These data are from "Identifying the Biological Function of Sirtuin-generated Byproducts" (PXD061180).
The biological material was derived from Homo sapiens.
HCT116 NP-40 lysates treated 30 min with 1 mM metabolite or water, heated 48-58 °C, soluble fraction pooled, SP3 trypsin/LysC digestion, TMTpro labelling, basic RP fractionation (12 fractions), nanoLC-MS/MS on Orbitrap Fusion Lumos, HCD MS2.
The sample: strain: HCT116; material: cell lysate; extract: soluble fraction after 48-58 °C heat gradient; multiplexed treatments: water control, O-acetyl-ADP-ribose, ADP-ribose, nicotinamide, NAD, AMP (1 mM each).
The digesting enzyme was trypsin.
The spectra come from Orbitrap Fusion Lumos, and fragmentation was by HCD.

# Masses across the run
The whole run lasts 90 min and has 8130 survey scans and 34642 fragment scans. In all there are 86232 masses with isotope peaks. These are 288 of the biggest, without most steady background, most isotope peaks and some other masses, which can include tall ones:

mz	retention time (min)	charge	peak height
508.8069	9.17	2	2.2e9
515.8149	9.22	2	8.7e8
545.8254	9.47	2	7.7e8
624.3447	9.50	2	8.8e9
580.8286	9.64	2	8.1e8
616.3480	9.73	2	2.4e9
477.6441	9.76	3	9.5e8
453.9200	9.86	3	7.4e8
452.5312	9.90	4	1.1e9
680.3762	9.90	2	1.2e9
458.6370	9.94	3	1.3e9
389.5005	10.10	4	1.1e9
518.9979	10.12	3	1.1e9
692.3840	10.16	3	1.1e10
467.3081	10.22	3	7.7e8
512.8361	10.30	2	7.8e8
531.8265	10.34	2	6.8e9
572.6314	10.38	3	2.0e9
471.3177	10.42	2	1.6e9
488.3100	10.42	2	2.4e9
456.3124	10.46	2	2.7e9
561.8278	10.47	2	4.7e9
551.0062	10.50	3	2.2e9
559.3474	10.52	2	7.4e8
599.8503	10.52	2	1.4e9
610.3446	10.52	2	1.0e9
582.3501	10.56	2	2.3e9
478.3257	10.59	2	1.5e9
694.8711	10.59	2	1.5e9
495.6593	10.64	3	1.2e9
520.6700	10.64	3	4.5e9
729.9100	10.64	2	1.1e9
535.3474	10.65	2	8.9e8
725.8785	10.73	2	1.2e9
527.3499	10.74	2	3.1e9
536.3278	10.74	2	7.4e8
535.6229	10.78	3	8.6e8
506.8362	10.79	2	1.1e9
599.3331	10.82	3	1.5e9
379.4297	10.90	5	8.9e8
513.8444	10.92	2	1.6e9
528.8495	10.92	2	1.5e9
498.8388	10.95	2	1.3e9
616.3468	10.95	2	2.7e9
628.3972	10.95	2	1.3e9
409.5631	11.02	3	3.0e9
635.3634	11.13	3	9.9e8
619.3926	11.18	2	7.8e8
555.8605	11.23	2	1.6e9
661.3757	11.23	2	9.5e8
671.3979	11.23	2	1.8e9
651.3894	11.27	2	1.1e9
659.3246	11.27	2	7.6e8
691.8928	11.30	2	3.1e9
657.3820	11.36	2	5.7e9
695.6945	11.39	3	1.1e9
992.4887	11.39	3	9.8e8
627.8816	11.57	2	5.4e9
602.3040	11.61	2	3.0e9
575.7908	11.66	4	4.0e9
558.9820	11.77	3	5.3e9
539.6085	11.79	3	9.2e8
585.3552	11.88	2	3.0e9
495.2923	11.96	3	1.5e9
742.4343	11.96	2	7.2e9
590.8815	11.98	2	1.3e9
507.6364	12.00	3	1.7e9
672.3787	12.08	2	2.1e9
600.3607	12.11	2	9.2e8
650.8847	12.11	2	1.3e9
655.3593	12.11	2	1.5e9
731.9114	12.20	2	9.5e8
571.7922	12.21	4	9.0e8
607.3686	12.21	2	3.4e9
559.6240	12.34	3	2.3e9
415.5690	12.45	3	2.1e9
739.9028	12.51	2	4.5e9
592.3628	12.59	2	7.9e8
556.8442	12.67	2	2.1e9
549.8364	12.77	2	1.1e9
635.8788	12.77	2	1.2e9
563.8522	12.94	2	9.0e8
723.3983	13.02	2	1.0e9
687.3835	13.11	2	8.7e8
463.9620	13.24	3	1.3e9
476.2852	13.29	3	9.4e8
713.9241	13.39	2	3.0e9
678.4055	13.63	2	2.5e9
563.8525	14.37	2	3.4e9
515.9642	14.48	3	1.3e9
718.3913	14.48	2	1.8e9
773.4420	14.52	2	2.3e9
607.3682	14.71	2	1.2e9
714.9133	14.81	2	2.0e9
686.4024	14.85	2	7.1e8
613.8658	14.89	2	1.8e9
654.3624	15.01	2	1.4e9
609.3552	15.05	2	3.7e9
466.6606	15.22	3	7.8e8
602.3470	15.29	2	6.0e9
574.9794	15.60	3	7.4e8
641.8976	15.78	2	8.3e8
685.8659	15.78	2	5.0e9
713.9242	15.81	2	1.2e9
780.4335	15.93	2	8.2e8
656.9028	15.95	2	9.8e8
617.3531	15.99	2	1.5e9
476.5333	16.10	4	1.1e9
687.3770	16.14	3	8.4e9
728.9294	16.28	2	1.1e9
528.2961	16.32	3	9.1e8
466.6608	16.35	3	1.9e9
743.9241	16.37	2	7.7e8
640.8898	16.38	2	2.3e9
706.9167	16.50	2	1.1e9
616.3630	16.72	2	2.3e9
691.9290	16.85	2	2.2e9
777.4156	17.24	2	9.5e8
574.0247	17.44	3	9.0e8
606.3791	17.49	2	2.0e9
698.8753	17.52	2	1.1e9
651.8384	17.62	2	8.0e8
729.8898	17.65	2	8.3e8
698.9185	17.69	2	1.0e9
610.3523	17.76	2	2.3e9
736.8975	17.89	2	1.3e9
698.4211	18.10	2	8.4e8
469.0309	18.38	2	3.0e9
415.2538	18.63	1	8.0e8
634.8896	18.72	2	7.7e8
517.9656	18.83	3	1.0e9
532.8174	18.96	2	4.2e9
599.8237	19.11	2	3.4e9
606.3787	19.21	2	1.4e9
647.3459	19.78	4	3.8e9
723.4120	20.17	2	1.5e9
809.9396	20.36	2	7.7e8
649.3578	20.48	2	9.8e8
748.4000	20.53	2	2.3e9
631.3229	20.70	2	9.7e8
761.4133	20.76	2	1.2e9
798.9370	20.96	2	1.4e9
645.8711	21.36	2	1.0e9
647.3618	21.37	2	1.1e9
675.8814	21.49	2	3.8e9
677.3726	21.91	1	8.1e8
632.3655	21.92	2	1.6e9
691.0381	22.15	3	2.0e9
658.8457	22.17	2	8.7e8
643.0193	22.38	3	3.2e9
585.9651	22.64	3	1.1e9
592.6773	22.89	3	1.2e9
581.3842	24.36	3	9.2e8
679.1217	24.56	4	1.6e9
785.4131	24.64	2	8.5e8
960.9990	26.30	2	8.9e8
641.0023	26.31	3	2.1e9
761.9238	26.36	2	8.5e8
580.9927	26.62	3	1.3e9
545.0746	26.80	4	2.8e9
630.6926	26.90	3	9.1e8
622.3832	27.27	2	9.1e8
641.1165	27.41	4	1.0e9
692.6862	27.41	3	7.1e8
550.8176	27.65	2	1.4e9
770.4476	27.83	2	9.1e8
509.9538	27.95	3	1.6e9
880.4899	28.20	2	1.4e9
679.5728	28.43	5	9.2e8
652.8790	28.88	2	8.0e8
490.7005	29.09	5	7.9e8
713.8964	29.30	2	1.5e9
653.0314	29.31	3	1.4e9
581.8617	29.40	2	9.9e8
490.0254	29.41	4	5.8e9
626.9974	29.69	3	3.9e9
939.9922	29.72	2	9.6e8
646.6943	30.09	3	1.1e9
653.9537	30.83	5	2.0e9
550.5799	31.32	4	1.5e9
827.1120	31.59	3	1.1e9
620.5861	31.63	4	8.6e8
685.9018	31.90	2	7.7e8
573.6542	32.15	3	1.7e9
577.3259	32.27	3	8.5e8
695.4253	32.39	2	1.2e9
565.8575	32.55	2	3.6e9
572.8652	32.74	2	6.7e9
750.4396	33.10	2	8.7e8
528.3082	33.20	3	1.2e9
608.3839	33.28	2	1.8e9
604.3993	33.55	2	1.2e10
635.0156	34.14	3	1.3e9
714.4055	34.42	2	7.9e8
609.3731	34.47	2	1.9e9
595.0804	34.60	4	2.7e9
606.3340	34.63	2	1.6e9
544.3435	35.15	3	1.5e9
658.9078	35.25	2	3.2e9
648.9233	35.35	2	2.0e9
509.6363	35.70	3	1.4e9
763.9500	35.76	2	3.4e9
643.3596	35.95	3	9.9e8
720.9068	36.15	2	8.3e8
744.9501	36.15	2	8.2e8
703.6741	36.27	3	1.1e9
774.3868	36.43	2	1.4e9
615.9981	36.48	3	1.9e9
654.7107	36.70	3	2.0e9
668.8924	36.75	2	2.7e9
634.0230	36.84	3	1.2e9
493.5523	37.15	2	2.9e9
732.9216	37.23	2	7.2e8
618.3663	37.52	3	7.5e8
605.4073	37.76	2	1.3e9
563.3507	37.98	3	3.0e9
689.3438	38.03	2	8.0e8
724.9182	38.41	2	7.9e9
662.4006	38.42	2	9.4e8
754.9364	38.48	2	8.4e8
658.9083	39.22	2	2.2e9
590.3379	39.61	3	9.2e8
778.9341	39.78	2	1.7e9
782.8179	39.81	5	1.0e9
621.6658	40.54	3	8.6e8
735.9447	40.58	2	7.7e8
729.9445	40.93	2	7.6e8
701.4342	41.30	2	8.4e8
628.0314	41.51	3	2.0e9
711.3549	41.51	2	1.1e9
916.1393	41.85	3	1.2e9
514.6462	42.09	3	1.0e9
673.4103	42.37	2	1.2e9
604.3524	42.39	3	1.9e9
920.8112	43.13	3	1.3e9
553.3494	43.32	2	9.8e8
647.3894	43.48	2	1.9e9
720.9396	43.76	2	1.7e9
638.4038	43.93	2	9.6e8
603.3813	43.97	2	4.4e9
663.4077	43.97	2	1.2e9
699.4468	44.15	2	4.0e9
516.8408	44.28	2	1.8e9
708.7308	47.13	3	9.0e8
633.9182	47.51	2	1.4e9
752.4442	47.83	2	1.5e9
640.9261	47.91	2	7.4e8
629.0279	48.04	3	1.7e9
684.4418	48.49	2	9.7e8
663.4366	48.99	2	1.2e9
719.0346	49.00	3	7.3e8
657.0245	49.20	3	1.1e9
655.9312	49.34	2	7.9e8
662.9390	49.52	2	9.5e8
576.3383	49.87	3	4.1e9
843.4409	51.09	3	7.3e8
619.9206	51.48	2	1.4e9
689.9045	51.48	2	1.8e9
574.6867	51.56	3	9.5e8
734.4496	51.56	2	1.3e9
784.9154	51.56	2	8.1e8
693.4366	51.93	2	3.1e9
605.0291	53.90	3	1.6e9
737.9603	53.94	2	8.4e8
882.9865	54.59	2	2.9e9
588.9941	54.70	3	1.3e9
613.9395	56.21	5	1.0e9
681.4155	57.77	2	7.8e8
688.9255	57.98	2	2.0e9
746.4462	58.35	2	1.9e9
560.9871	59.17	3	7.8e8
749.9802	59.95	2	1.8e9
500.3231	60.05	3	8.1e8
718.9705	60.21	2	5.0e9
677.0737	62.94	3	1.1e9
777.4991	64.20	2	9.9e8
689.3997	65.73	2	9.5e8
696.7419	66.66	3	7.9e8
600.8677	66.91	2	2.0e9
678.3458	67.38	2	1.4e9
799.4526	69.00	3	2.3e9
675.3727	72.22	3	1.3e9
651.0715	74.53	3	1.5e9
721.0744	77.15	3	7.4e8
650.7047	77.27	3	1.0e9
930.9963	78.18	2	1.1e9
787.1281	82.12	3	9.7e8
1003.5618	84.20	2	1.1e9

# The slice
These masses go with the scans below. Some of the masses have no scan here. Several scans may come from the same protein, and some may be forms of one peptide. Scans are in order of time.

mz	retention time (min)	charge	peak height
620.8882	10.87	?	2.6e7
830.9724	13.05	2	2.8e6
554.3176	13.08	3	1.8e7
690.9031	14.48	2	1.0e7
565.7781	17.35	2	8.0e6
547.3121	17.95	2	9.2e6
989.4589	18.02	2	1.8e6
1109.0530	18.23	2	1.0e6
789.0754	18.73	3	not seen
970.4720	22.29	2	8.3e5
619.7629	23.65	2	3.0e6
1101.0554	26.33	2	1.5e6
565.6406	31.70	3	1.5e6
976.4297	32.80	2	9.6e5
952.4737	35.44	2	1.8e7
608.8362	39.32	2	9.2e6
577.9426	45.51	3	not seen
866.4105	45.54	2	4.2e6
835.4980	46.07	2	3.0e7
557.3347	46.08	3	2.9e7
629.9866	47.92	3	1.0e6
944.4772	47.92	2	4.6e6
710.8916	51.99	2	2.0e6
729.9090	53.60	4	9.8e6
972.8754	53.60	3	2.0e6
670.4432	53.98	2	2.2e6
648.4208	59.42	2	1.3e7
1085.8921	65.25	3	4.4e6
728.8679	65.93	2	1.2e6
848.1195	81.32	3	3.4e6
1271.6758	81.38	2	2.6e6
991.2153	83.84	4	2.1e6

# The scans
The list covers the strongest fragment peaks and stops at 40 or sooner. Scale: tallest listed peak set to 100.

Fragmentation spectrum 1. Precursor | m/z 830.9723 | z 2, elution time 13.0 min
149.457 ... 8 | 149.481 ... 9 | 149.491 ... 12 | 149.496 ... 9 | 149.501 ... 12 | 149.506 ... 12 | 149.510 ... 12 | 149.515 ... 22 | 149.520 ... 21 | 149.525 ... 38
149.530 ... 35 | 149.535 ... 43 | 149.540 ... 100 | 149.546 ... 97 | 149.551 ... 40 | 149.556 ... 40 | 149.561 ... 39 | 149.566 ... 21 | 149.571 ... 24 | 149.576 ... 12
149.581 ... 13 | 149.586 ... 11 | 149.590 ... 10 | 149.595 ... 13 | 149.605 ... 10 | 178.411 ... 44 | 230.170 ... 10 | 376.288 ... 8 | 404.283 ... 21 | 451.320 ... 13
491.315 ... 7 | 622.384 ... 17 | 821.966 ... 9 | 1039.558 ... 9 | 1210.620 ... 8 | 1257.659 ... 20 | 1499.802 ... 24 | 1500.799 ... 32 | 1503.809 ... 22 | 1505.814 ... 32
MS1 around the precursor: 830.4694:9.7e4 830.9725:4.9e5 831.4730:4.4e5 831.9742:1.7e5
Peptide candidates: {"[TMTpro]-VSSSSSSLGNK[TMTpro]": "90%"}
Source protein: Zinc finger C2HC domain-containing protein 1A (ZC2HC1A, Q96GY0)
Identified fragments: 376.288 = a(1); 404.283 = b(1); 451.320 = y(1); 491.315 = b(2); 622.384 = y(3); 821.966 = precursor-H2O 2+; 1039.558 = b(8); 1210.620 = b(10); 1257.659 = y(10)

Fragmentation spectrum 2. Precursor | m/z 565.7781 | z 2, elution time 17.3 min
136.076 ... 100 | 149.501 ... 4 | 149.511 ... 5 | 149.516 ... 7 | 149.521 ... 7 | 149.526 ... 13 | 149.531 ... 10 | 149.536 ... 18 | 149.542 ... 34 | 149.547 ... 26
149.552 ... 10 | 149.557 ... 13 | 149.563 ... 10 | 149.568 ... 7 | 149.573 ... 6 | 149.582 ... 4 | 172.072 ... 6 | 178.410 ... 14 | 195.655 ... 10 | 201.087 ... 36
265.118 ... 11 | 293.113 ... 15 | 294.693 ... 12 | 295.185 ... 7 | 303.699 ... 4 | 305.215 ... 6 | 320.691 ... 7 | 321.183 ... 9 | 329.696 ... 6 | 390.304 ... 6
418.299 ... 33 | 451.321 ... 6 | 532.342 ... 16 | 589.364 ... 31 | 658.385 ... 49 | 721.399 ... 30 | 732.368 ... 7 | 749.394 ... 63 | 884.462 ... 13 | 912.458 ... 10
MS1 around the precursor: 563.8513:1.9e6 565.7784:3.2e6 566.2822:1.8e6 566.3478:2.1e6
Peptide candidates: {"[TMTpro]-INGC[Carbamidomethyl]YEA": "95%"}
Source protein: Calpain-2 catalytic subunit (CAPN2, P17655) (or a close relative)
Identified fragments: 136.076 = imm Y; 172.072 = int NG; 201.087 = y(2)-H2O; 265.118 = int YE-CO; 293.113 = int YE; 305.215 = whole tag; 390.304 = a(1); 418.299 = b(1); 532.342 = b(2); 589.364 = b(3); 721.399 = a(4); 732.368 = b(4)-NH3; 749.394 = b(4); 884.462 = a(5); 912.458 = b(5)

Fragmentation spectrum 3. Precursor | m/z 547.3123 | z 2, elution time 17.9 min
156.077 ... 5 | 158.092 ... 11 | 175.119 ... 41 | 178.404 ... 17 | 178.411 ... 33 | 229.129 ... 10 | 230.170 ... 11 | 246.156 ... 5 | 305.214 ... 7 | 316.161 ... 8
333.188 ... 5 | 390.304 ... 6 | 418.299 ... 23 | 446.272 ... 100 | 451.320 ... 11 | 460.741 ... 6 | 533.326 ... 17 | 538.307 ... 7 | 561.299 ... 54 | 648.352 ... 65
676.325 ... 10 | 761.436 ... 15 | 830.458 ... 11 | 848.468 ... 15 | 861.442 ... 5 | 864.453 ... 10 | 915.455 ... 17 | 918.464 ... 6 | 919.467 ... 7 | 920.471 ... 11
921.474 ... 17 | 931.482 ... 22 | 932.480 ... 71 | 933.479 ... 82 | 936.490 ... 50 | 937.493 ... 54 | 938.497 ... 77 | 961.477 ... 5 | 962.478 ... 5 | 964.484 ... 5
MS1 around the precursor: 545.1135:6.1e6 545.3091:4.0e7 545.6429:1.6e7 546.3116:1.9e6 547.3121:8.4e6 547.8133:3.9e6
Peptide candidates: {"[TMTpro]-IDDLSAR": "99%"}
Source protein: Semaphorin-4D (SEMA4D, Q92854)
Identified fragments: 158.092 = y(1)-NH3; 175.119 = y(1); 229.129 = y(2)-NH3; 246.156 = y(2); 305.214 = whole tag; 316.161 = y(3)-NH3; 333.188 = y(3); 390.304 = a(1); 418.299 = b(1); 446.272 = y(4); 533.326 = b(2); 538.307 = precursor-H2O 2+; 561.299 = y(5); 648.352 = b(3); 676.325 = y(6); 761.436 = b(4); 830.458 = b(5)-H2O; 848.468 = b(5)

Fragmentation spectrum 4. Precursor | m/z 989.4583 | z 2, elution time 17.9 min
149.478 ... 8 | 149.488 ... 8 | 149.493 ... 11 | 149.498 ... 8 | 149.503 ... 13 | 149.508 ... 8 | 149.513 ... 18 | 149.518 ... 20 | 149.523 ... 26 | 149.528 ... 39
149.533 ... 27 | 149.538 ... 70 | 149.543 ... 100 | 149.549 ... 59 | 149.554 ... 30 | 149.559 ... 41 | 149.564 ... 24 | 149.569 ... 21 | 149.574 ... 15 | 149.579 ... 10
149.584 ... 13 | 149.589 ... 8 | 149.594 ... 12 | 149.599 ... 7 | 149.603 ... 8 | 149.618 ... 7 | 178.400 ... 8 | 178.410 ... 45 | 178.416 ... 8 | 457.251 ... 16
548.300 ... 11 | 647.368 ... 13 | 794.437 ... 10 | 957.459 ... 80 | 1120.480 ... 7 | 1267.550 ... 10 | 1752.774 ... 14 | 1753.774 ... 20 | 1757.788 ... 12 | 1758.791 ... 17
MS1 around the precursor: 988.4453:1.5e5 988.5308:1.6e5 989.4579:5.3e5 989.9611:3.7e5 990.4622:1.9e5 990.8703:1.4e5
Peptide candidates: {"[TMTpro]-NEVFYQC[Carbamidomethyl]PDQM[Oxidation]AR": "90%"}
Source protein: F-box only protein 3 (FBXO3, Q9UK99)
Identified fragments: 457.251 = y(4)-CH4SO; 548.300 = b(2); 647.368 = b(3); 794.437 = b(4); 957.459 = precursor-CH4SO 2+; 1120.480 = y(9)-CH4SO; 1267.550 = y(10)-CH4SO

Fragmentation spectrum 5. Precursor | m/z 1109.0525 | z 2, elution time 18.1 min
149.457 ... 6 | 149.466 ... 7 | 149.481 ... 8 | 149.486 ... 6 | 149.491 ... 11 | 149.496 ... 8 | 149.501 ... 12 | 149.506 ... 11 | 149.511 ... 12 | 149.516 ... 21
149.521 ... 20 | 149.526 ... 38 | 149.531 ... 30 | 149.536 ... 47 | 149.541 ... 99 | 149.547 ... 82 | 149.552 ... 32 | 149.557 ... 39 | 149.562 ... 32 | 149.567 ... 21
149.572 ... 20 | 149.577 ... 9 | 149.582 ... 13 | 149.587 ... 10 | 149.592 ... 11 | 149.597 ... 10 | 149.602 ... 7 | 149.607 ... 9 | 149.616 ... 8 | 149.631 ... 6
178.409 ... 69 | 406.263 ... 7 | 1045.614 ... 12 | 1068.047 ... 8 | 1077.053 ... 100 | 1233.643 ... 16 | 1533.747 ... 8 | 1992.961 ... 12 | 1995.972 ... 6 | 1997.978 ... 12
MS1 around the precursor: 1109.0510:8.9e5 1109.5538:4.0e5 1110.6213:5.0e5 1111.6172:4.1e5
Peptide candidates: {"[TMTpro]-TSTM[Oxidation]QDETLNSSVQSIR": "60%"}
Source protein: ETS-related transcription factor Elf-1 (ELF1, P32519), if the peptide is right
Identified fragments: 406.263 = b(1); 1077.053 = precursor-CH4SO 2+; 1233.643 = y(11)

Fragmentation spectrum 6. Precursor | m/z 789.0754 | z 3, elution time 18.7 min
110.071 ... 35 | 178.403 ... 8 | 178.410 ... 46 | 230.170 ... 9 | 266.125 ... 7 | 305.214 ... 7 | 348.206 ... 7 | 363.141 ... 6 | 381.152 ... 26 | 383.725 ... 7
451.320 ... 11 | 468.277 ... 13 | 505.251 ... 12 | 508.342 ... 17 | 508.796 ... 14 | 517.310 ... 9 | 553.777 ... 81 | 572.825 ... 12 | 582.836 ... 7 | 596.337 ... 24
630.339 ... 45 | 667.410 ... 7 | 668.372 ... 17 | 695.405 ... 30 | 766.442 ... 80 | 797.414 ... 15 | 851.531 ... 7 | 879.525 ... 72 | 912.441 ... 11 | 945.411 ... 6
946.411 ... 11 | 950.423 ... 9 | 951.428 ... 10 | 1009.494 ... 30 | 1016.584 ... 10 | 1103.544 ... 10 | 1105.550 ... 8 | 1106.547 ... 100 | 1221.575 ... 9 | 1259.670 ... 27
Peptide candidates: {"[TMTpro]-YQVAIHQDPPDEC[Carbamidomethyl]GK[TMTpro]": "99%"}
Source protein: Isoform ATE1-2 of Arginyl-tRNA--protein transferase 1 (ATE1, O95260-2)
Identified fragments: 110.071 = imm H; 266.125 = int HQ; 305.214 = whole tag; 381.152 = int HQD; 451.320 = y(1); 468.277 = b(1); 505.251 = y(6) 2+; 508.342 = y(2); 508.796 = b(6) 2+; 553.777 = y(7) 2+; 572.825 = b(7) 2+; 596.337 = b(2); 630.339 = b(8) 2+; 667.410 = a(3); 668.372 = y(3); 695.405 = b(3); 766.442 = b(4); 797.414 = y(4); 851.531 = a(5); 879.525 = b(5); 912.441 = y(5); 1009.494 = y(6); 1016.584 = b(6); 1106.547 = y(7); 1221.575 = y(8); 1259.670 = b(8)

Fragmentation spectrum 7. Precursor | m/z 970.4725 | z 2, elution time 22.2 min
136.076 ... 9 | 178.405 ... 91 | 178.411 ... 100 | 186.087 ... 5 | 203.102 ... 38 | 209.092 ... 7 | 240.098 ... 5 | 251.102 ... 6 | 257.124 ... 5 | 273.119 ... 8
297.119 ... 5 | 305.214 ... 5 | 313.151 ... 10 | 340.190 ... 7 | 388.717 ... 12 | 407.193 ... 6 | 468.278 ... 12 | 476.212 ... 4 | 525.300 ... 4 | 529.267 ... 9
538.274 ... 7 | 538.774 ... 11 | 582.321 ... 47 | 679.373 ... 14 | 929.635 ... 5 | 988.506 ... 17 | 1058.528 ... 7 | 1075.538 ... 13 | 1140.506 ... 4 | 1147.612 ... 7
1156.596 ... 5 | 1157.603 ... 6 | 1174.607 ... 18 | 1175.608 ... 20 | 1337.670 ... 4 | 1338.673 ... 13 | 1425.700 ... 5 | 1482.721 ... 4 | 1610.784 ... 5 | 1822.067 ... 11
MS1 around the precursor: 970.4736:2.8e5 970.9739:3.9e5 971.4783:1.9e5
Peptide candidates: {"[TMTpro]-YGGPPPDSVYSGQQPS": "99%"}
Source protein: Heterogeneous nuclear ribonucleoprotein Q (SYNCRIP, O60506)
Identified fragments: 136.076 = imm Y; 203.102 = y(2); 273.119 = int SGQ; 305.214 = whole tag; 313.151 = y(3)-H2O; 407.193 = int PPPD; 468.278 = b(1); 525.300 = b(2); 582.321 = b(3); 679.373 = b(4); 988.506 = b(7); 1075.538 = b(8); 1156.596 = b(9)-H2O; 1157.603 = b(9)-H2O iso1; 1174.607 = b(9); 1175.608 = b(9) iso1; 1337.670 = b(10)

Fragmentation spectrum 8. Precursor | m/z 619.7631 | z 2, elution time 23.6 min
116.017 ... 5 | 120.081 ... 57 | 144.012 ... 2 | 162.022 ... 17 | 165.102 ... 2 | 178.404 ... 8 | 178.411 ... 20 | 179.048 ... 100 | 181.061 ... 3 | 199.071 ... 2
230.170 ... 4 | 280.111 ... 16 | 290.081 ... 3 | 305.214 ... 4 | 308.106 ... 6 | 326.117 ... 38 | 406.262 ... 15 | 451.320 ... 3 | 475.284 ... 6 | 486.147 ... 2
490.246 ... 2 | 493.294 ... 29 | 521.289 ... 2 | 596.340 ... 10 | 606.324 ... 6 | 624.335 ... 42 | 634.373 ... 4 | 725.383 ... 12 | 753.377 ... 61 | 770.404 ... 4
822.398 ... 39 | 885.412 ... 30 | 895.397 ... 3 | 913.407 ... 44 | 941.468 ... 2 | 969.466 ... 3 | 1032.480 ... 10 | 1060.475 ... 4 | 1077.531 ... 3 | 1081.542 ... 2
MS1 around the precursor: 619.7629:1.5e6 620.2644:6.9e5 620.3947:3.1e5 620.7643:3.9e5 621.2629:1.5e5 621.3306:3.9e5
Peptide candidates: {"[TMTpro]-TSMEC[Carbamidomethyl]FC[Carbamidomethyl]": "99%"}
Source protein: COMM domain-containing protein 7 (COMMD7, Q86VX2)
Identified fragments: 120.081 = imm F; 179.048 = y(1); 290.081 = int EC[Carbamidomethyl]; 305.214 = whole tag; 308.106 = y(2)-H2O; 326.117 = y(2); 406.262 = b(1); 475.284 = b(2)-H2O; 486.147 = y(3); 493.294 = b(2); 596.340 = a(3); 606.324 = b(3)-H2O; 624.335 = b(3); 725.383 = a(4); 753.377 = b(4); 885.412 = a(5); 895.397 = b(5)-H2O; 913.407 = b(5); 1032.480 = a(6); 1060.475 = b(6)

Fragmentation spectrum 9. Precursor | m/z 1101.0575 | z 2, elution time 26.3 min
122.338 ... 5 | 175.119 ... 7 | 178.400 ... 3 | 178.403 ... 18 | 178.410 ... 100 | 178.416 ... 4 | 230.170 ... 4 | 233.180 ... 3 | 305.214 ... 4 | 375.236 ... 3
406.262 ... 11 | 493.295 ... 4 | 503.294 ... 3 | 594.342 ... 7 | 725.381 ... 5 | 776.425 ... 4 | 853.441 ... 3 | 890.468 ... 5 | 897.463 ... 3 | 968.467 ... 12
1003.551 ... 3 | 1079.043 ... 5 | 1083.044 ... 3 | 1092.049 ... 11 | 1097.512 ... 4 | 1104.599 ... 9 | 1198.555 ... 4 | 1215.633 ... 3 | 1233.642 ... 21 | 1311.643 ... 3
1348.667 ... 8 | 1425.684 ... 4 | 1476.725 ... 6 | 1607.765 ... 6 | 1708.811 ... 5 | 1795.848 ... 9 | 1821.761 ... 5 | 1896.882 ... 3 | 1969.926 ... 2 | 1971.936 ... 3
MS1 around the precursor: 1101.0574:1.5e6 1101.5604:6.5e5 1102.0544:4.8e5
Peptide candidates: {"[TMTpro]-TSTMQDETLNSSVQSIR": "99%"}
Source protein: ETS-related transcription factor Elf-1 (ELF1, P32519)
Identified fragments: 175.119 = y(1); 305.214 = whole tag; 375.236 = y(3); 406.262 = b(1); 493.295 = b(2); 503.294 = y(4); 594.342 = b(3); 725.381 = b(4); 776.425 = y(7); 853.441 = b(5); 890.468 = y(8); 968.467 = b(6); 1003.551 = y(9); 1092.049 = precursor-H2O 2+; 1097.512 = b(7); 1104.599 = y(10); 1198.555 = b(8); 1215.633 = y(11)-H2O; 1233.642 = y(11); 1311.643 = b(9); 1348.667 = y(12); 1425.684 = b(10); 1476.725 = y(13); 1607.765 = y(14); 1708.811 = y(15); 1795.848 = y(16); 1896.882 = b(15)-NH3

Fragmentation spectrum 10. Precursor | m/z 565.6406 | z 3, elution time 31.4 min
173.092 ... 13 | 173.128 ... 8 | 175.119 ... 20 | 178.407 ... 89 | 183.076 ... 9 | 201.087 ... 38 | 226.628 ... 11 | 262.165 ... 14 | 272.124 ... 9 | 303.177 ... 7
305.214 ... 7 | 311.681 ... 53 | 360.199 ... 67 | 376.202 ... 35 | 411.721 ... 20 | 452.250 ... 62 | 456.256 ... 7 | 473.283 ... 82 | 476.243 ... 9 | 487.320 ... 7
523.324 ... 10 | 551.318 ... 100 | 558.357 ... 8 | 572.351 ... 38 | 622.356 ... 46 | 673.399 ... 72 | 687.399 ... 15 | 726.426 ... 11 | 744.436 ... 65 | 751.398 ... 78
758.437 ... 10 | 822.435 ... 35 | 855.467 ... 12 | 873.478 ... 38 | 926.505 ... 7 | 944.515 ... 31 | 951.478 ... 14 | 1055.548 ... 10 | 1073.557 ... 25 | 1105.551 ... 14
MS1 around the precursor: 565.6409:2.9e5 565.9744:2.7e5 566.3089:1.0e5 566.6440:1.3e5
Peptide candidates: {"[TMTpro]-M[Oxidation]VAEAEATVLGQR": "99%"}
Source protein: Cingulin (CGN, Q9P2M7)
Identified fragments: 173.092 = int AT; 175.119 = y(1); 183.076 = int AE-H2O; 201.087 = int AE; 272.124 = int AEA; 303.177 = y(2); 305.214 = whole tag; 360.199 = y(3); 452.250 = b(1); 456.256 = y(4)-NH3; 473.283 = y(4); 487.320 = b(2)-CH4SO; 523.324 = a(2); 551.318 = b(2); 558.357 = b(3)-CH4SO; 572.351 = y(5); 622.356 = b(3); 673.399 = y(6); 687.399 = b(4)-CH4SO; 726.426 = y(7)-H2O; 744.436 = y(7); 751.398 = b(4); 758.437 = b(5)-CH4SO; 822.435 = b(5); 855.467 = y(8)-H2O; 873.478 = y(8); 926.505 = y(9)-H2O; 944.515 = y(9); 951.478 = b(6); 1055.548 = y(10)-H2O; 1073.557 = y(10); 1105.551 = b(8)-H2O

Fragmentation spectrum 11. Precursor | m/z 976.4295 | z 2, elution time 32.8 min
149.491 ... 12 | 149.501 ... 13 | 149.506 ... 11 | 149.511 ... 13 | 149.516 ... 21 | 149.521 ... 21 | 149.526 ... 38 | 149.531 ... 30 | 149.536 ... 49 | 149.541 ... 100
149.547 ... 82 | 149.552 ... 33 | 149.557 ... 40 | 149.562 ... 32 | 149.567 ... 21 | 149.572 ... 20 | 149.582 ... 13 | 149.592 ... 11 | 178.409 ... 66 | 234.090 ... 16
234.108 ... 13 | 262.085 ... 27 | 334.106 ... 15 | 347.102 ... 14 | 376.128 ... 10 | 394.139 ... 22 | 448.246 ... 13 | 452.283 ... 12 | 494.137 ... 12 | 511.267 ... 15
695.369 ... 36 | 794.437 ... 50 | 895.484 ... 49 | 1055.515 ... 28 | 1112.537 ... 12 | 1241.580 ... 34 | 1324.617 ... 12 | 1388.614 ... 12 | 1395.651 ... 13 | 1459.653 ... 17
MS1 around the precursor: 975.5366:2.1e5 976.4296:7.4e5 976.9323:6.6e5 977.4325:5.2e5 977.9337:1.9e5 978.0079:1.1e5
Peptide candidates: {"[TMTpro]-FGADVTC[Carbamidomethyl]GEM[Oxidation]AVC[Carbamidomethyl]TN": "99%"}
Source protein: tRNA-dihydrouridine(47) synthase [NAD(P)(+)]-like (DUS3L, Q96G46)
Identified fragments: 234.108 = y(2); 334.106 = int GEM[Oxidation]; 347.102 = int C[Carbamidomethyl]GE; 376.128 = y(3)-H2O; 394.139 = y(3); 452.283 = b(1); 494.137 = int C[Carbamidomethyl]GEM[Oxidation]; 695.369 = b(4); 794.437 = b(5); 895.484 = b(6); 1055.515 = b(7); 1112.537 = b(8); 1241.580 = b(9); 1324.617 = b(10)-CH4SO; 1388.614 = b(10); 1395.651 = b(11)-CH4SO; 1459.653 = b(11)

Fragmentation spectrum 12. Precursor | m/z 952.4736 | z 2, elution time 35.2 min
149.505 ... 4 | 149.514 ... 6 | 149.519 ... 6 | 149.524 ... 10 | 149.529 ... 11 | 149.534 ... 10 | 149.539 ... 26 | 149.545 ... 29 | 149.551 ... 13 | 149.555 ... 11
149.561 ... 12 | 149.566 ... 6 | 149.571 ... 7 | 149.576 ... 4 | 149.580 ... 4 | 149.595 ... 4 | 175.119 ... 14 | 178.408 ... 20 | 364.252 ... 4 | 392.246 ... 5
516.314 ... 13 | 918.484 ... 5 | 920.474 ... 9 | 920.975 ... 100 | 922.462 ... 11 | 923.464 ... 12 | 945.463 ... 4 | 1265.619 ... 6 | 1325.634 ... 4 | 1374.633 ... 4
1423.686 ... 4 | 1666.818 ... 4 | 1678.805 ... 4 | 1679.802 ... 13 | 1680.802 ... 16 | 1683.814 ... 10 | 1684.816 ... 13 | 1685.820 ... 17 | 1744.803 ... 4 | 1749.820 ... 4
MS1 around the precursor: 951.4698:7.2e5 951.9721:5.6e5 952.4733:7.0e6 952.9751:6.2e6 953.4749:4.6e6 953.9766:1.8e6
Peptide candidates: {"[TMTpro]-SM[Oxidation]TVQDYQDLIDR": "75%"}
Source protein: Isoform ATE1-2 of Arginyl-tRNA--protein transferase 1 (ATE1, O95260-2) (or a close relative), if the peptide is right
Identified fragments: 175.119 = y(1); 364.252 = a(1); 392.246 = b(1); 516.314 = y(4); 918.484 = b(6)-CH4SO; 920.474 = precursor-CH4SO 2+; 922.462 = y(7); 923.464 = y(7) iso1

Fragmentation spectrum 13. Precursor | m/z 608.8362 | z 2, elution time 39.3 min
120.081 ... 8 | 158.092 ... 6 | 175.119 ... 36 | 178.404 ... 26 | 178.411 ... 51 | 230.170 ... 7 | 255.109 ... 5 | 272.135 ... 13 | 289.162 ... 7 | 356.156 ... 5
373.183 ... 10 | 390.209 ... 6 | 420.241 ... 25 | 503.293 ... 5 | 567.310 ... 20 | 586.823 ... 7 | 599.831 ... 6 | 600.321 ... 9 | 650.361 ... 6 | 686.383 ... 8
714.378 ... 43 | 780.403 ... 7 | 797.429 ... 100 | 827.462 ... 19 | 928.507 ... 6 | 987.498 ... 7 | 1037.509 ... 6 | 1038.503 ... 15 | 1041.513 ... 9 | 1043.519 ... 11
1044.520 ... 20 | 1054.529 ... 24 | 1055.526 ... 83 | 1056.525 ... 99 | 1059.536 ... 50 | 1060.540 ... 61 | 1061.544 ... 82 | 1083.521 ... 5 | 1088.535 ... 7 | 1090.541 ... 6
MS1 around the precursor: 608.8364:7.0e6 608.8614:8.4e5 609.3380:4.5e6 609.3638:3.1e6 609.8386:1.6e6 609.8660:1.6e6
Peptide candidates: {"[TMTpro]-N[Deamidated]FFLTNR": "99%"}
Source protein: Calpain-2 catalytic subunit (CAPN2, P17655)
Identified fragments: 120.081 = imm F; 158.092 = y(1)-NH3; 175.119 = y(1); 272.135 = y(2)-NH3; 289.162 = y(2); 373.183 = y(3)-NH3; 390.209 = y(3); 420.241 = b(1); 503.293 = y(4); 567.310 = b(2); 599.831 = precursor-H2O 2+; 600.321 = precursor-NH3 2+; 650.361 = y(5); 686.383 = a(3); 714.378 = b(3); 780.403 = y(6)-NH3; 797.429 = y(6); 827.462 = b(4); 928.507 = b(5)

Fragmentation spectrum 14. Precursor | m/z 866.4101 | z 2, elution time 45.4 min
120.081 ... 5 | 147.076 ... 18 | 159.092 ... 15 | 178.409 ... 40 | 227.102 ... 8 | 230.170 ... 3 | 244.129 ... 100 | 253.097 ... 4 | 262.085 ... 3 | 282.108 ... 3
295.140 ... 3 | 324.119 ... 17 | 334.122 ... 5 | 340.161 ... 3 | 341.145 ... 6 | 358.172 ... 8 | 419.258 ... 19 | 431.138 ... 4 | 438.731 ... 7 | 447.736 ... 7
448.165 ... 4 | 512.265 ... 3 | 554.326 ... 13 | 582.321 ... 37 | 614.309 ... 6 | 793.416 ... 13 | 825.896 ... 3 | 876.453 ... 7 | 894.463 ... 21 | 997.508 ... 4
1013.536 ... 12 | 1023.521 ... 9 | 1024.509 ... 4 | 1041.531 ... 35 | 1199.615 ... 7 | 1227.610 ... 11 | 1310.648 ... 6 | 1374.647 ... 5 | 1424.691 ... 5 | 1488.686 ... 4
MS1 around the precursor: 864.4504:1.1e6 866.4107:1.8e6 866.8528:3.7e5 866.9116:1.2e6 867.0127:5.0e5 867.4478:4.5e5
Peptide candidates: {"[TMTpro]-NYPNTFWM[Oxidation]NPQ": "99%"}
Source protein: Calpain-2 catalytic subunit (CAPN2, P17655)
Identified fragments: 120.081 = imm F; 147.076 = y(1); 159.092 = imm W; 227.102 = y(2)-NH3; 244.129 = y(2); 262.085 = int M[Oxidation]N; 334.122 = int WM[Oxidation]; 340.161 = y(3)-H2O; 341.145 = y(3)-NH3; 358.172 = y(3); 419.258 = b(1); 448.165 = int WM[Oxidation]N; 554.326 = a(2); 582.321 = b(2); 793.416 = b(4); 876.453 = b(5)-H2O; 894.463 = b(5); 1013.536 = a(6); 1023.521 = b(6)-H2O; 1024.509 = b(6)-NH3; 1041.531 = b(6); 1199.615 = a(7); 1227.610 = b(7); 1310.648 = b(8)-CH4SO; 1374.647 = b(8); 1424.691 = b(9)-CH4SO; 1488.686 = b(9)

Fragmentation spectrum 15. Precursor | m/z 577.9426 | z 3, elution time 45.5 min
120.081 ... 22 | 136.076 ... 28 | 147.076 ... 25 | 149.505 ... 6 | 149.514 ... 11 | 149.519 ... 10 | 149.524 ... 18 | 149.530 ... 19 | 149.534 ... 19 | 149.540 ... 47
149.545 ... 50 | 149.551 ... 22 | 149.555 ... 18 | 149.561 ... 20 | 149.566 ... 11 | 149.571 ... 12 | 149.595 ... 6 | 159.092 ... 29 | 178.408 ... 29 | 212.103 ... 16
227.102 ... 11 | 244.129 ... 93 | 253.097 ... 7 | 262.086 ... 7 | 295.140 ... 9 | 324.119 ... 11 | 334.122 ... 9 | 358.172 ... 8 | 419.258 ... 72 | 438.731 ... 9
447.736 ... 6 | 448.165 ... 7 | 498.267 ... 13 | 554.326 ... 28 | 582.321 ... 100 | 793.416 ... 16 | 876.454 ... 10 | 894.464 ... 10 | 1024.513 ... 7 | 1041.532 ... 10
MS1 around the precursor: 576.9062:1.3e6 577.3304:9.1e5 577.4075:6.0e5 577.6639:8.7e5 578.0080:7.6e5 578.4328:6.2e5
Same neutral mass as scan 14, in a different charge state and at about the same time. Shared peaks include scan 14's b(1), b(2), b(4), b(5), b(6), y(1), y(2) and y(3).
Peptide candidates: {"[TMTpro]-NYPNTFWM[Oxidation]NPQ": "90%", "[TMTpro]-NYPNTFW[Oxidation]MNPQ": "5%"}
Source protein: Calpain-2 catalytic subunit (CAPN2, P17655)
Identified fragments for the first candidate: 120.081 = imm F; 136.076 = imm Y; 147.076 = y(1); 159.092 = imm W; 212.103 = int PN; 227.102 = y(2)-NH3; 244.129 = y(2); 262.086 = int M[Oxidation]N; 334.122 = int WM[Oxidation]; 358.172 = y(3); 419.258 = b(1); 448.165 = int WM[Oxidation]N; 554.326 = a(2); 582.321 = b(2); 793.416 = b(4); 876.454 = b(5)-H2O; 894.464 = b(5); 1024.513 = b(6)-NH3; 1041.532 = b(6)

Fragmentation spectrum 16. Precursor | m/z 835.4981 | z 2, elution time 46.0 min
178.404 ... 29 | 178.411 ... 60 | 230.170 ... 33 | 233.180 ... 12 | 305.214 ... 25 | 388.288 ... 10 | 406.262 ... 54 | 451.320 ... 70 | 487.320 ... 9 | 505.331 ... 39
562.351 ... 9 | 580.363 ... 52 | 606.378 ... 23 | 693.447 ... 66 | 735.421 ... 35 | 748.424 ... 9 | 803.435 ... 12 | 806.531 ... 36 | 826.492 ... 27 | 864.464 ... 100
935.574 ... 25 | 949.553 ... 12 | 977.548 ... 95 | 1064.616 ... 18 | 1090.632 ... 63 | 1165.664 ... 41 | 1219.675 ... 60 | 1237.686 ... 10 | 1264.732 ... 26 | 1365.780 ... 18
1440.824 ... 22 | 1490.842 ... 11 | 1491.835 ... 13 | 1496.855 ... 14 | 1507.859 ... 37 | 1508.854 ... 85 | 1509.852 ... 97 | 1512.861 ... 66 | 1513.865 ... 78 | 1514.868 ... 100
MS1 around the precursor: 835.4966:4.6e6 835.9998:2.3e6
Peptide candidates: {"[TMTpro]-TVTEEILEK[TMTpro]": "99%"}
Source protein: Heterogeneous nuclear ribonucleoprotein Q (SYNCRIP, O60506) (or a close relative)
Identified fragments: 305.214 = whole tag; 406.262 = b(1); 451.320 = y(1); 487.320 = b(2)-H2O; 505.331 = b(2); 562.351 = y(2)-H2O; 580.363 = y(2); 606.378 = b(3); 693.447 = y(3); 735.421 = b(4); 806.531 = y(4); 826.492 = precursor-H2O 2+; 864.464 = b(5); 935.574 = y(5); 949.553 = a(6); 977.548 = b(6); 1064.616 = y(6); 1090.632 = b(7); 1165.664 = y(7); 1219.675 = b(8); 1264.732 = y(8)

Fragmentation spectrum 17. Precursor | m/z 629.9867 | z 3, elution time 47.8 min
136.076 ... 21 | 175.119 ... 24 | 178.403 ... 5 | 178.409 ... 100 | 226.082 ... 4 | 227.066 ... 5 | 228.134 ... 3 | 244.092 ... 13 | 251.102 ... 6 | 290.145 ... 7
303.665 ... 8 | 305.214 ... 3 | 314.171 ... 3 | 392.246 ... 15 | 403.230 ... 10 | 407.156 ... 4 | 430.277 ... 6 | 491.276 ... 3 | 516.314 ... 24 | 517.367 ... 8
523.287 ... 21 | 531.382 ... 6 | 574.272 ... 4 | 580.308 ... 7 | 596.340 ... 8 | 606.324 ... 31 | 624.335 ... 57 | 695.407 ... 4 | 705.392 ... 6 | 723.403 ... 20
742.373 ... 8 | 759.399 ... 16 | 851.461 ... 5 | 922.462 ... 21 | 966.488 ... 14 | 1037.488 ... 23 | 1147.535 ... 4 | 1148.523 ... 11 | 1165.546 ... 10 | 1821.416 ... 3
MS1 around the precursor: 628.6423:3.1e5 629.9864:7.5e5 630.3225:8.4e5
Peptide candidates: {"[TMTpro]-SMTVQDYQDLIDR": "99%"}
Source protein: Isoform ATE1-2 of Arginyl-tRNA--protein transferase 1 (ATE1, O95260-2) (or a close relative)
Identified fragments: 136.076 = imm Y; 175.119 = y(1); 228.134 = int VQ; 244.092 = int QD; 290.145 = y(2); 305.214 = whole tag; 392.246 = b(1); 403.230 = y(3); 407.156 = int QDY; 516.314 = y(4); 523.287 = b(2); 574.272 = y(9)-H2O 2+; 596.340 = a(3); 606.324 = b(3)-H2O; 624.335 = b(3); 695.407 = a(4); 705.392 = b(4)-H2O; 723.403 = b(4); 742.373 = y(6)-NH3; 759.399 = y(6); 851.461 = b(5); 922.462 = y(7); 966.488 = b(6); 1037.488 = y(8); 1147.535 = y(9)-H2O; 1148.523 = y(9)-NH3; 1165.546 = y(9)

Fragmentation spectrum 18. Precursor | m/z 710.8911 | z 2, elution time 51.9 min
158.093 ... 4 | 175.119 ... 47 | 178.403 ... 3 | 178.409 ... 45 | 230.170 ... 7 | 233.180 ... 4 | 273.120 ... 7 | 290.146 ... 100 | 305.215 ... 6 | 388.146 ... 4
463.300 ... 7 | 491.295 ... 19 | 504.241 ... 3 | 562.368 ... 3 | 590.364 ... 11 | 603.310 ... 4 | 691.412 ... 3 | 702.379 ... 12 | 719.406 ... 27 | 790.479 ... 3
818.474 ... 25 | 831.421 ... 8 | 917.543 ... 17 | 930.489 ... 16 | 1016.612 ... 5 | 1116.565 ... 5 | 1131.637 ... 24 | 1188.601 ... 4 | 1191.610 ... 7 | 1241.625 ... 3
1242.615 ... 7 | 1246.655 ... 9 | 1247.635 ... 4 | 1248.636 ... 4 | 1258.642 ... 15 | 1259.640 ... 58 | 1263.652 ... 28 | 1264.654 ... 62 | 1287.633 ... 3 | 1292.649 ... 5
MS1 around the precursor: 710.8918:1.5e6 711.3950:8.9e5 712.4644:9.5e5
Peptide candidates: {"[TMTpro]-WVEVVVDDR": "99%"}
Source protein: Calpain-2 catalytic subunit (CAPN2, P17655)
Identified fragments: 158.093 = y(1)-NH3; 175.119 = y(1); 273.120 = y(2)-NH3; 290.146 = y(2); 305.215 = whole tag; 388.146 = y(3)-NH3; 463.300 = a(1); 491.295 = b(1); 504.241 = y(4); 562.368 = a(2); 590.364 = b(2); 603.310 = y(5); 691.412 = a(3); 702.379 = y(6); 719.406 = b(3); 790.479 = a(4); 818.474 = b(4); 831.421 = y(7); 917.543 = b(5); 930.489 = y(8); 1016.612 = b(6); 1131.637 = b(7); 1246.655 = b(8)

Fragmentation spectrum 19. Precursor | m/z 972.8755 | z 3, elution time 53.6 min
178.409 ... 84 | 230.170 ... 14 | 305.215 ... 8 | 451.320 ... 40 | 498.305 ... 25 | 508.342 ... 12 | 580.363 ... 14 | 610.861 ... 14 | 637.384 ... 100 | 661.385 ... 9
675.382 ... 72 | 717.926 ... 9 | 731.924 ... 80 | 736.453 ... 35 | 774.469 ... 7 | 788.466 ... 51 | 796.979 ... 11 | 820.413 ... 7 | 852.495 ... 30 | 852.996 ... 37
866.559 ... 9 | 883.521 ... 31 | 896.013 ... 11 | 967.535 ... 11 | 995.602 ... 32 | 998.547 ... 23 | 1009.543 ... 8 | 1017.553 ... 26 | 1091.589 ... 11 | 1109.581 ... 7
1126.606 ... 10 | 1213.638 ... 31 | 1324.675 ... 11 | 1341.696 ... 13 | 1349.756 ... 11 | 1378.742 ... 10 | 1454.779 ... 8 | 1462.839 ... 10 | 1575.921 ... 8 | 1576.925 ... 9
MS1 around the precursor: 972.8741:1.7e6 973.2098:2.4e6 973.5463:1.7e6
Peptide candidates: {"[TMTpro]-K[TMTpro]EEPQELLQSQDFVGEK[TMTpro]": "99%"}
Source protein: Isoform ATE1-2 of Arginyl-tRNA--protein transferase 1 (ATE1, O95260-2) (or a close relative)
Identified fragments: 305.215 = whole tag; 451.320 = y(1); 498.305 = b(3) 2+; 580.363 = y(2); 610.861 = b(5) 2+; 637.384 = y(3); 675.382 = b(6) 2+; 731.924 = b(7) 2+; 736.453 = y(4); 788.466 = b(8) 2+; 852.495 = b(9) 2+; 852.996 = b(9) 2+ iso1; 866.559 = b(2); 883.521 = y(5); 896.013 = b(10) 2+; 995.602 = b(3); 998.547 = y(6); 1017.553 = b(12) 2+; 1109.581 = y(7)-NH3; 1126.606 = y(7); 1213.638 = y(8); 1324.675 = y(9)-NH3; 1341.696 = y(9); 1349.756 = b(6); 1454.779 = y(10); 1462.839 = b(7); 1575.921 = b(8); 1576.925 = b(8) iso1

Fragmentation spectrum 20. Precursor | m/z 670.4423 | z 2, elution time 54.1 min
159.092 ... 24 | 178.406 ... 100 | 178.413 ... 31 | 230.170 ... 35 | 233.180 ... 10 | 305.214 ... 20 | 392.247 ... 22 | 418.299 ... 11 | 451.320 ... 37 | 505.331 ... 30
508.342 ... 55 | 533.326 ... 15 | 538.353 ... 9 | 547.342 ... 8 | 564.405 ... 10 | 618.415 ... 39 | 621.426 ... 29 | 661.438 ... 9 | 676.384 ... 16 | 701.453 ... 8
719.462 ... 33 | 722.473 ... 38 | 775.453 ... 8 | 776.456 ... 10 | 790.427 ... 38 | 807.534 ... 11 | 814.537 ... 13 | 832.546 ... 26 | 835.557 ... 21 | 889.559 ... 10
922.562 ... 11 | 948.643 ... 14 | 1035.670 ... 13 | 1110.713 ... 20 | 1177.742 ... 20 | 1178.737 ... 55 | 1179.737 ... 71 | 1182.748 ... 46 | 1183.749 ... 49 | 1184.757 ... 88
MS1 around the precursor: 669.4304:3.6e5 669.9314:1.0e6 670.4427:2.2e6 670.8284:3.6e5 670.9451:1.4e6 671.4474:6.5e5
Peptide candidates: {"[TMTpro]-SLLTLGK[TMTpro]": "99%"}
Source protein: Kinesin-like protein KIF20B (KIF20B, Q96Q89) (or a close relative)
Identified fragments: 305.214 = whole tag; 392.247 = b(1); 451.320 = y(1); 505.331 = b(2); 508.342 = y(2); 618.415 = b(3); 621.426 = y(3); 661.438 = precursor-H2O 2+; 701.453 = b(4)-H2O; 719.462 = b(4); 722.473 = y(4); 814.537 = b(5)-H2O; 832.546 = b(5); 835.557 = y(5); 948.643 = y(6)

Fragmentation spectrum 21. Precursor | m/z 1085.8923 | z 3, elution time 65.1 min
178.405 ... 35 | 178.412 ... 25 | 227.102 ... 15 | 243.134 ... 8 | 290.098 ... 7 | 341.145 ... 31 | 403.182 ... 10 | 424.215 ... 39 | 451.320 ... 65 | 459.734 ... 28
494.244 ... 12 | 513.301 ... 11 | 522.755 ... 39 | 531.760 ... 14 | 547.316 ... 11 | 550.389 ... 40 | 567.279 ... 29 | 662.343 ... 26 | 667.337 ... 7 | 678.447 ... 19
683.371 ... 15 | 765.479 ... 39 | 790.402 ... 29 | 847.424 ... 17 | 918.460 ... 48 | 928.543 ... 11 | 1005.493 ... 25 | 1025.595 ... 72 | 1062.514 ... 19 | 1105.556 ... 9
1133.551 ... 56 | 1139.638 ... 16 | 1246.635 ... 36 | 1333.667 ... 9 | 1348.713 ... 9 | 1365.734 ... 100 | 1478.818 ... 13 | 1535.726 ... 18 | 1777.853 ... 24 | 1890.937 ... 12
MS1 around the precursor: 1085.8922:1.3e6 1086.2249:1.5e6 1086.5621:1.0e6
Peptide candidates: {"[TMTpro]-GANDQGASGALSSDLELPENPYSQVK[TMTpro]": "99%"}
Source protein: Cingulin (CGN, Q9P2M7)
Identified fragments: 227.102 = int PE; 243.134 = int LE; 290.098 = int SSD; 341.145 = int PEN; 403.182 = int LSSD; 451.320 = y(1); 513.301 = y(6) 2+; 547.316 = b(3); 550.389 = y(2); 662.343 = b(4); 678.447 = y(3); 683.371 = y(9) 2+; 765.479 = y(4); 790.402 = b(5); 847.424 = b(6); 918.460 = b(7); 928.543 = y(5); 1005.493 = b(8); 1025.595 = y(6); 1062.514 = b(9); 1105.556 = a(10); 1133.551 = b(10); 1139.638 = y(7); 1246.635 = b(11); 1333.667 = b(12); 1348.713 = y(9)-NH3; 1365.734 = y(9); 1478.818 = y(10); 1535.726 = b(14); 1777.853 = b(16); 1890.937 = b(17)

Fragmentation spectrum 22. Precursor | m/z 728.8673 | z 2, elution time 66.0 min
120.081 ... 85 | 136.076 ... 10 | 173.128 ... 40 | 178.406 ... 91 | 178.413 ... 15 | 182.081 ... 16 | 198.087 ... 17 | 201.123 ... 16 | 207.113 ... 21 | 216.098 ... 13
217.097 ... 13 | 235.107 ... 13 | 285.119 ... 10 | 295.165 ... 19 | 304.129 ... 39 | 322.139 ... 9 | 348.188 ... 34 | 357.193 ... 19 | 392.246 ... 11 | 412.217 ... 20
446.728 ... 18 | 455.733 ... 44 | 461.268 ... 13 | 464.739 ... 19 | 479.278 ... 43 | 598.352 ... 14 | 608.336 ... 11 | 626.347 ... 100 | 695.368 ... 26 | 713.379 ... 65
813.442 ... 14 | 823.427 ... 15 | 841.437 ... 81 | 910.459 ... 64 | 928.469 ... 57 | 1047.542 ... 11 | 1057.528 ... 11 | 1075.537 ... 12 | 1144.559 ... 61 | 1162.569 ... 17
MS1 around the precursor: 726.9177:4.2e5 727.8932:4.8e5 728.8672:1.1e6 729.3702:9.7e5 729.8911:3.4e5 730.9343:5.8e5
Peptide candidates: {"[TMTpro]-SSFSQSFSLY": "99%"}
Source protein: Isoform ATE1-2 of Arginyl-tRNA--protein transferase 1 (ATE1, O95260-2)
Identified fragments: 120.081 = imm F; 136.076 = imm Y; 173.128 = int SL-CO; 182.081 = y(1); 198.087 = int SQ-H2O; 201.123 = int SL; 207.113 = int SF-CO; 216.098 = int SQ; 217.097 = int SF-H2O; 235.107 = int SF; 295.165 = y(2); 304.129 = int SFS-H2O; 322.139 = int SFS; 392.246 = b(1); 461.268 = b(2)-H2O; 479.278 = b(2); 598.352 = a(3); 608.336 = b(3)-H2O; 626.347 = b(3); 695.368 = b(4)-H2O; 713.379 = b(4); 813.442 = a(5); 823.427 = b(5)-H2O; 841.437 = b(5); 910.459 = b(6)-H2O; 928.469 = b(6); 1047.542 = a(7); 1057.528 = b(7)-H2O; 1075.537 = b(7); 1144.559 = b(8)-H2O; 1162.569 = b(8)

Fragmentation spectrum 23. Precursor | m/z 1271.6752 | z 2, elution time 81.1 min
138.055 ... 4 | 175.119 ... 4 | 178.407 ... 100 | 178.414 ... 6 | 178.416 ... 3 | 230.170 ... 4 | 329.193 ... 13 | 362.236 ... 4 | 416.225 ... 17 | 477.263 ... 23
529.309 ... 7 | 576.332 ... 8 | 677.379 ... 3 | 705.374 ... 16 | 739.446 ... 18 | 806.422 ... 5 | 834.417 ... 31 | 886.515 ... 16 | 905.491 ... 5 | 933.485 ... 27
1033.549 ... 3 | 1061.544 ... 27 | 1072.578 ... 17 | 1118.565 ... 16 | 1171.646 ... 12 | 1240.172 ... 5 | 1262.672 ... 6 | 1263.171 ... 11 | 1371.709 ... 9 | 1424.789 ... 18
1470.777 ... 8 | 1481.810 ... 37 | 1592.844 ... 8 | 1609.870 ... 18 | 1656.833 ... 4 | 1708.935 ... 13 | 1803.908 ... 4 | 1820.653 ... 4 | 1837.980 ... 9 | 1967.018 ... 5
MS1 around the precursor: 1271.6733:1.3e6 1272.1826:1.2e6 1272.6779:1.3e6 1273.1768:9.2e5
Peptide candidates: {"[TMTpro]-GDVEEVQGPGVVGEFPIISPGR": "99%"}
Source protein: F-box only protein 3 (FBXO3, Q9UK99)
Identified fragments: 175.119 = y(1); 329.193 = y(3); 362.236 = b(1); 416.225 = y(4); 477.263 = b(2); 529.309 = y(5); 576.332 = b(3); 677.379 = a(4); 705.374 = b(4); 739.446 = y(7); 806.422 = a(5); 834.417 = b(5); 886.515 = y(8); 905.491 = a(6); 933.485 = b(6); 1033.549 = y(20) 2+; 1061.544 = b(7); 1072.578 = y(10); 1118.565 = b(8); 1171.646 = y(11); 1262.672 = precursor-H2O 2+; 1263.171 = precursor-NH3 2+; 1371.709 = b(11); 1424.789 = y(14); 1470.777 = b(12); 1481.810 = y(15); 1592.844 = y(16)-NH3; 1609.870 = y(16); 1656.833 = b(14); 1708.935 = y(17); 1803.908 = b(15); 1837.980 = y(18); 1967.018 = y(19)

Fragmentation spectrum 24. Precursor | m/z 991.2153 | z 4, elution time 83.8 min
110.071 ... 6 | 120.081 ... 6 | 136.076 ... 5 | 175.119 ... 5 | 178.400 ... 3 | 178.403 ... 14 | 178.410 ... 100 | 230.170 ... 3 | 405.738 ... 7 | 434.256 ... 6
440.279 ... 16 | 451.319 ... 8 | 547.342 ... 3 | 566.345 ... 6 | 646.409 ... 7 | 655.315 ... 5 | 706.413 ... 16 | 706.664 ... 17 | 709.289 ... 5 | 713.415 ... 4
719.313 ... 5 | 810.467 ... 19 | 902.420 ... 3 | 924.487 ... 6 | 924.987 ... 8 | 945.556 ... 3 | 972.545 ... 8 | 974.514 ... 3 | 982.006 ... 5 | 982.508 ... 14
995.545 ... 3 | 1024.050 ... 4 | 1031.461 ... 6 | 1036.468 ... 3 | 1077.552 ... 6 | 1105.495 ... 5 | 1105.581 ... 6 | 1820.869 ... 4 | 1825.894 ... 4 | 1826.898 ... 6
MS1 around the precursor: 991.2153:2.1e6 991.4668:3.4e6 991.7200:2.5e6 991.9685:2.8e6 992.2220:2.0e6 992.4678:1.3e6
Peptide candidates: {"[TMTpro]-M[Oxidation]TSAFIDHFGFNDEEFGEQEESVNAPFDK[TMTpro]": "90%"}
Source protein: Serine/threonine-protein phosphatase 6 regulatory subunit 1 (PPP6R1, Q9UPN7)
Identified fragments: 110.071 = imm H; 120.081 = imm F; 405.738 = y(4) 2+; 451.319 = y(1); 566.345 = y(2); 713.415 = y(3); 810.467 = y(4); 902.420 = b(13) 2+; 995.545 = y(6); 1031.461 = b(15) 2+

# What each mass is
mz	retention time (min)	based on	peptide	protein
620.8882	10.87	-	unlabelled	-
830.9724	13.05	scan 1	[TMTpro]-VSSSSSSLGNK[TMTpro]	ZC2HC1A
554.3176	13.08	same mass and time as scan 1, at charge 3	[TMTpro]-VSSSSSSLGNK[TMTpro]	ZC2HC1A
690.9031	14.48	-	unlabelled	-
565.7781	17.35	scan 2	[TMTpro]-INGC[Carbamidomethyl]YEA	CAPN2 (or a close relative)
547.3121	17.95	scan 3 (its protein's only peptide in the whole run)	[TMTpro]-IDDLSAR	SEMA4D (rests on one peptide)
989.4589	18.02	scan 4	[TMTpro]-NEVFYQC[Carbamidomethyl]PDQM[Oxidation]AR	FBXO3
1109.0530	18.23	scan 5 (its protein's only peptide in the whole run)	[TMTpro]-TSTM[Oxidation]QDETLNSSVQSIR (uncertain)	ELF1, if the peptide is right (rests on one peptide)
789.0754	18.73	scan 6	[TMTpro]-YQVAIHQDPPDEC[Carbamidomethyl]GK[TMTpro]	ATE1
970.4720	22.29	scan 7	[TMTpro]-YGGPPPDSVYSGQQPS	SYNCRIP
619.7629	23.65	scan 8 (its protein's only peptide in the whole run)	[TMTpro]-TSMEC[Carbamidomethyl]FC[Carbamidomethyl]	COMMD7 (rests on one peptide)
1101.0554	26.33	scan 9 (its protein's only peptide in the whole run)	[TMTpro]-TSTMQDETLNSSVQSIR	ELF1 (rests on one peptide)
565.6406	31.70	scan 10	[TMTpro]-M[Oxidation]VAEAEATVLGQR	CGN
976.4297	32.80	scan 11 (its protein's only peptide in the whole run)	[TMTpro]-FGADVTC[Carbamidomethyl]GEM[Oxidation]AVC[Carbamidomethyl]TN	DUS3L (rests on one peptide)
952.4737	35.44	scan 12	[TMTpro]-SM[Oxidation]TVQDYQDLIDR (uncertain)	ATE1 (or a close relative), if the peptide is right
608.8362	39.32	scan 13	[TMTpro]-N[Deamidated]FFLTNR	CAPN2
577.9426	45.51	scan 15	[TMTpro]-NYPNTFWM[Oxidation]NPQ (site uncertain)	CAPN2
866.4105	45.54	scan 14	[TMTpro]-NYPNTFWM[Oxidation]NPQ	CAPN2
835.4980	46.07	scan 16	[TMTpro]-TVTEEILEK[TMTpro]	SYNCRIP (or a close relative)
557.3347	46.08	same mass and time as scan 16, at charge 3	[TMTpro]-TVTEEILEK[TMTpro]	SYNCRIP (or a close relative)
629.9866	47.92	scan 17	[TMTpro]-SMTVQDYQDLIDR	ATE1 (or a close relative)
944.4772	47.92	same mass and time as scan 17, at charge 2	[TMTpro]-SMTVQDYQDLIDR	ATE1 (or a close relative)
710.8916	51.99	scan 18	[TMTpro]-WVEVVVDDR	CAPN2
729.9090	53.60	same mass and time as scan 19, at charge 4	[TMTpro]-K[TMTpro]EEPQELLQSQDFVGEK[TMTpro]	ATE1 (or a close relative)
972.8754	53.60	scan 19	[TMTpro]-K[TMTpro]EEPQELLQSQDFVGEK[TMTpro]	ATE1 (or a close relative)
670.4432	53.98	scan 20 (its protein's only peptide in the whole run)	[TMTpro]-SLLTLGK[TMTpro]	KIF20B (or a close relative) (rests on one peptide)
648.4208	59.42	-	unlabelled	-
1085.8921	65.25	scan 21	[TMTpro]-GANDQGASGALSSDLELPENPYSQVK[TMTpro]	CGN
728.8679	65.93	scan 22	[TMTpro]-SSFSQSFSLY	ATE1
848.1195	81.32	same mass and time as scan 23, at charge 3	[TMTpro]-GDVEEVQGPGVVGEFPIISPGR	FBXO3
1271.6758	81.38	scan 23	[TMTpro]-GDVEEVQGPGVVGEFPIISPGR	FBXO3
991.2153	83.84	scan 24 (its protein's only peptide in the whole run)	[TMTpro]-M[Oxidation]TSAFIDHFGFNDEEFGEQEESVNAPFDK[TMTpro]	PPP6R1 (rests on one peptide)

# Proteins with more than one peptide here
- Scans 2, 13, 14, 15 and 18: 4 peptides of Calpain-2 catalytic subunit (CAPN2, P17655). These scans cover residues 149-157, 188-194, 376-386 and 451-457 of its 700 residues. 1 of the peptides could also come from a close relative.
- Scans 4 and 23: 2 peptides of F-box only protein 3 (FBXO3, Q9UK99). These scans cover residues 219-231 and 338-359 of its 471 residues.
- Scans 6, 17, 19 and 22: 4 peptides of Isoform ATE1-2 of Arginyl-tRNA--protein transferase 1 (ATE1, O95260-2). These scans cover residues 41-53, 160-176, 286-295 and 298-312 of its 518 residues. 2 of the peptides could also come from a close relative. Scan 12 may belong here too.
- Scans 7 and 16: 2 peptides of Heterogeneous nuclear ribonucleoprotein Q (SYNCRIP, O60506). These scans cover residues 144-159 and 348-356 of its 623 residues. 1 of the peptides could also come from a close relative.
- Scans 10 and 21: 2 peptides of Cingulin (CGN, Q9P2M7). These scans cover residues 84-109 and 705-717 of its 1203 residues.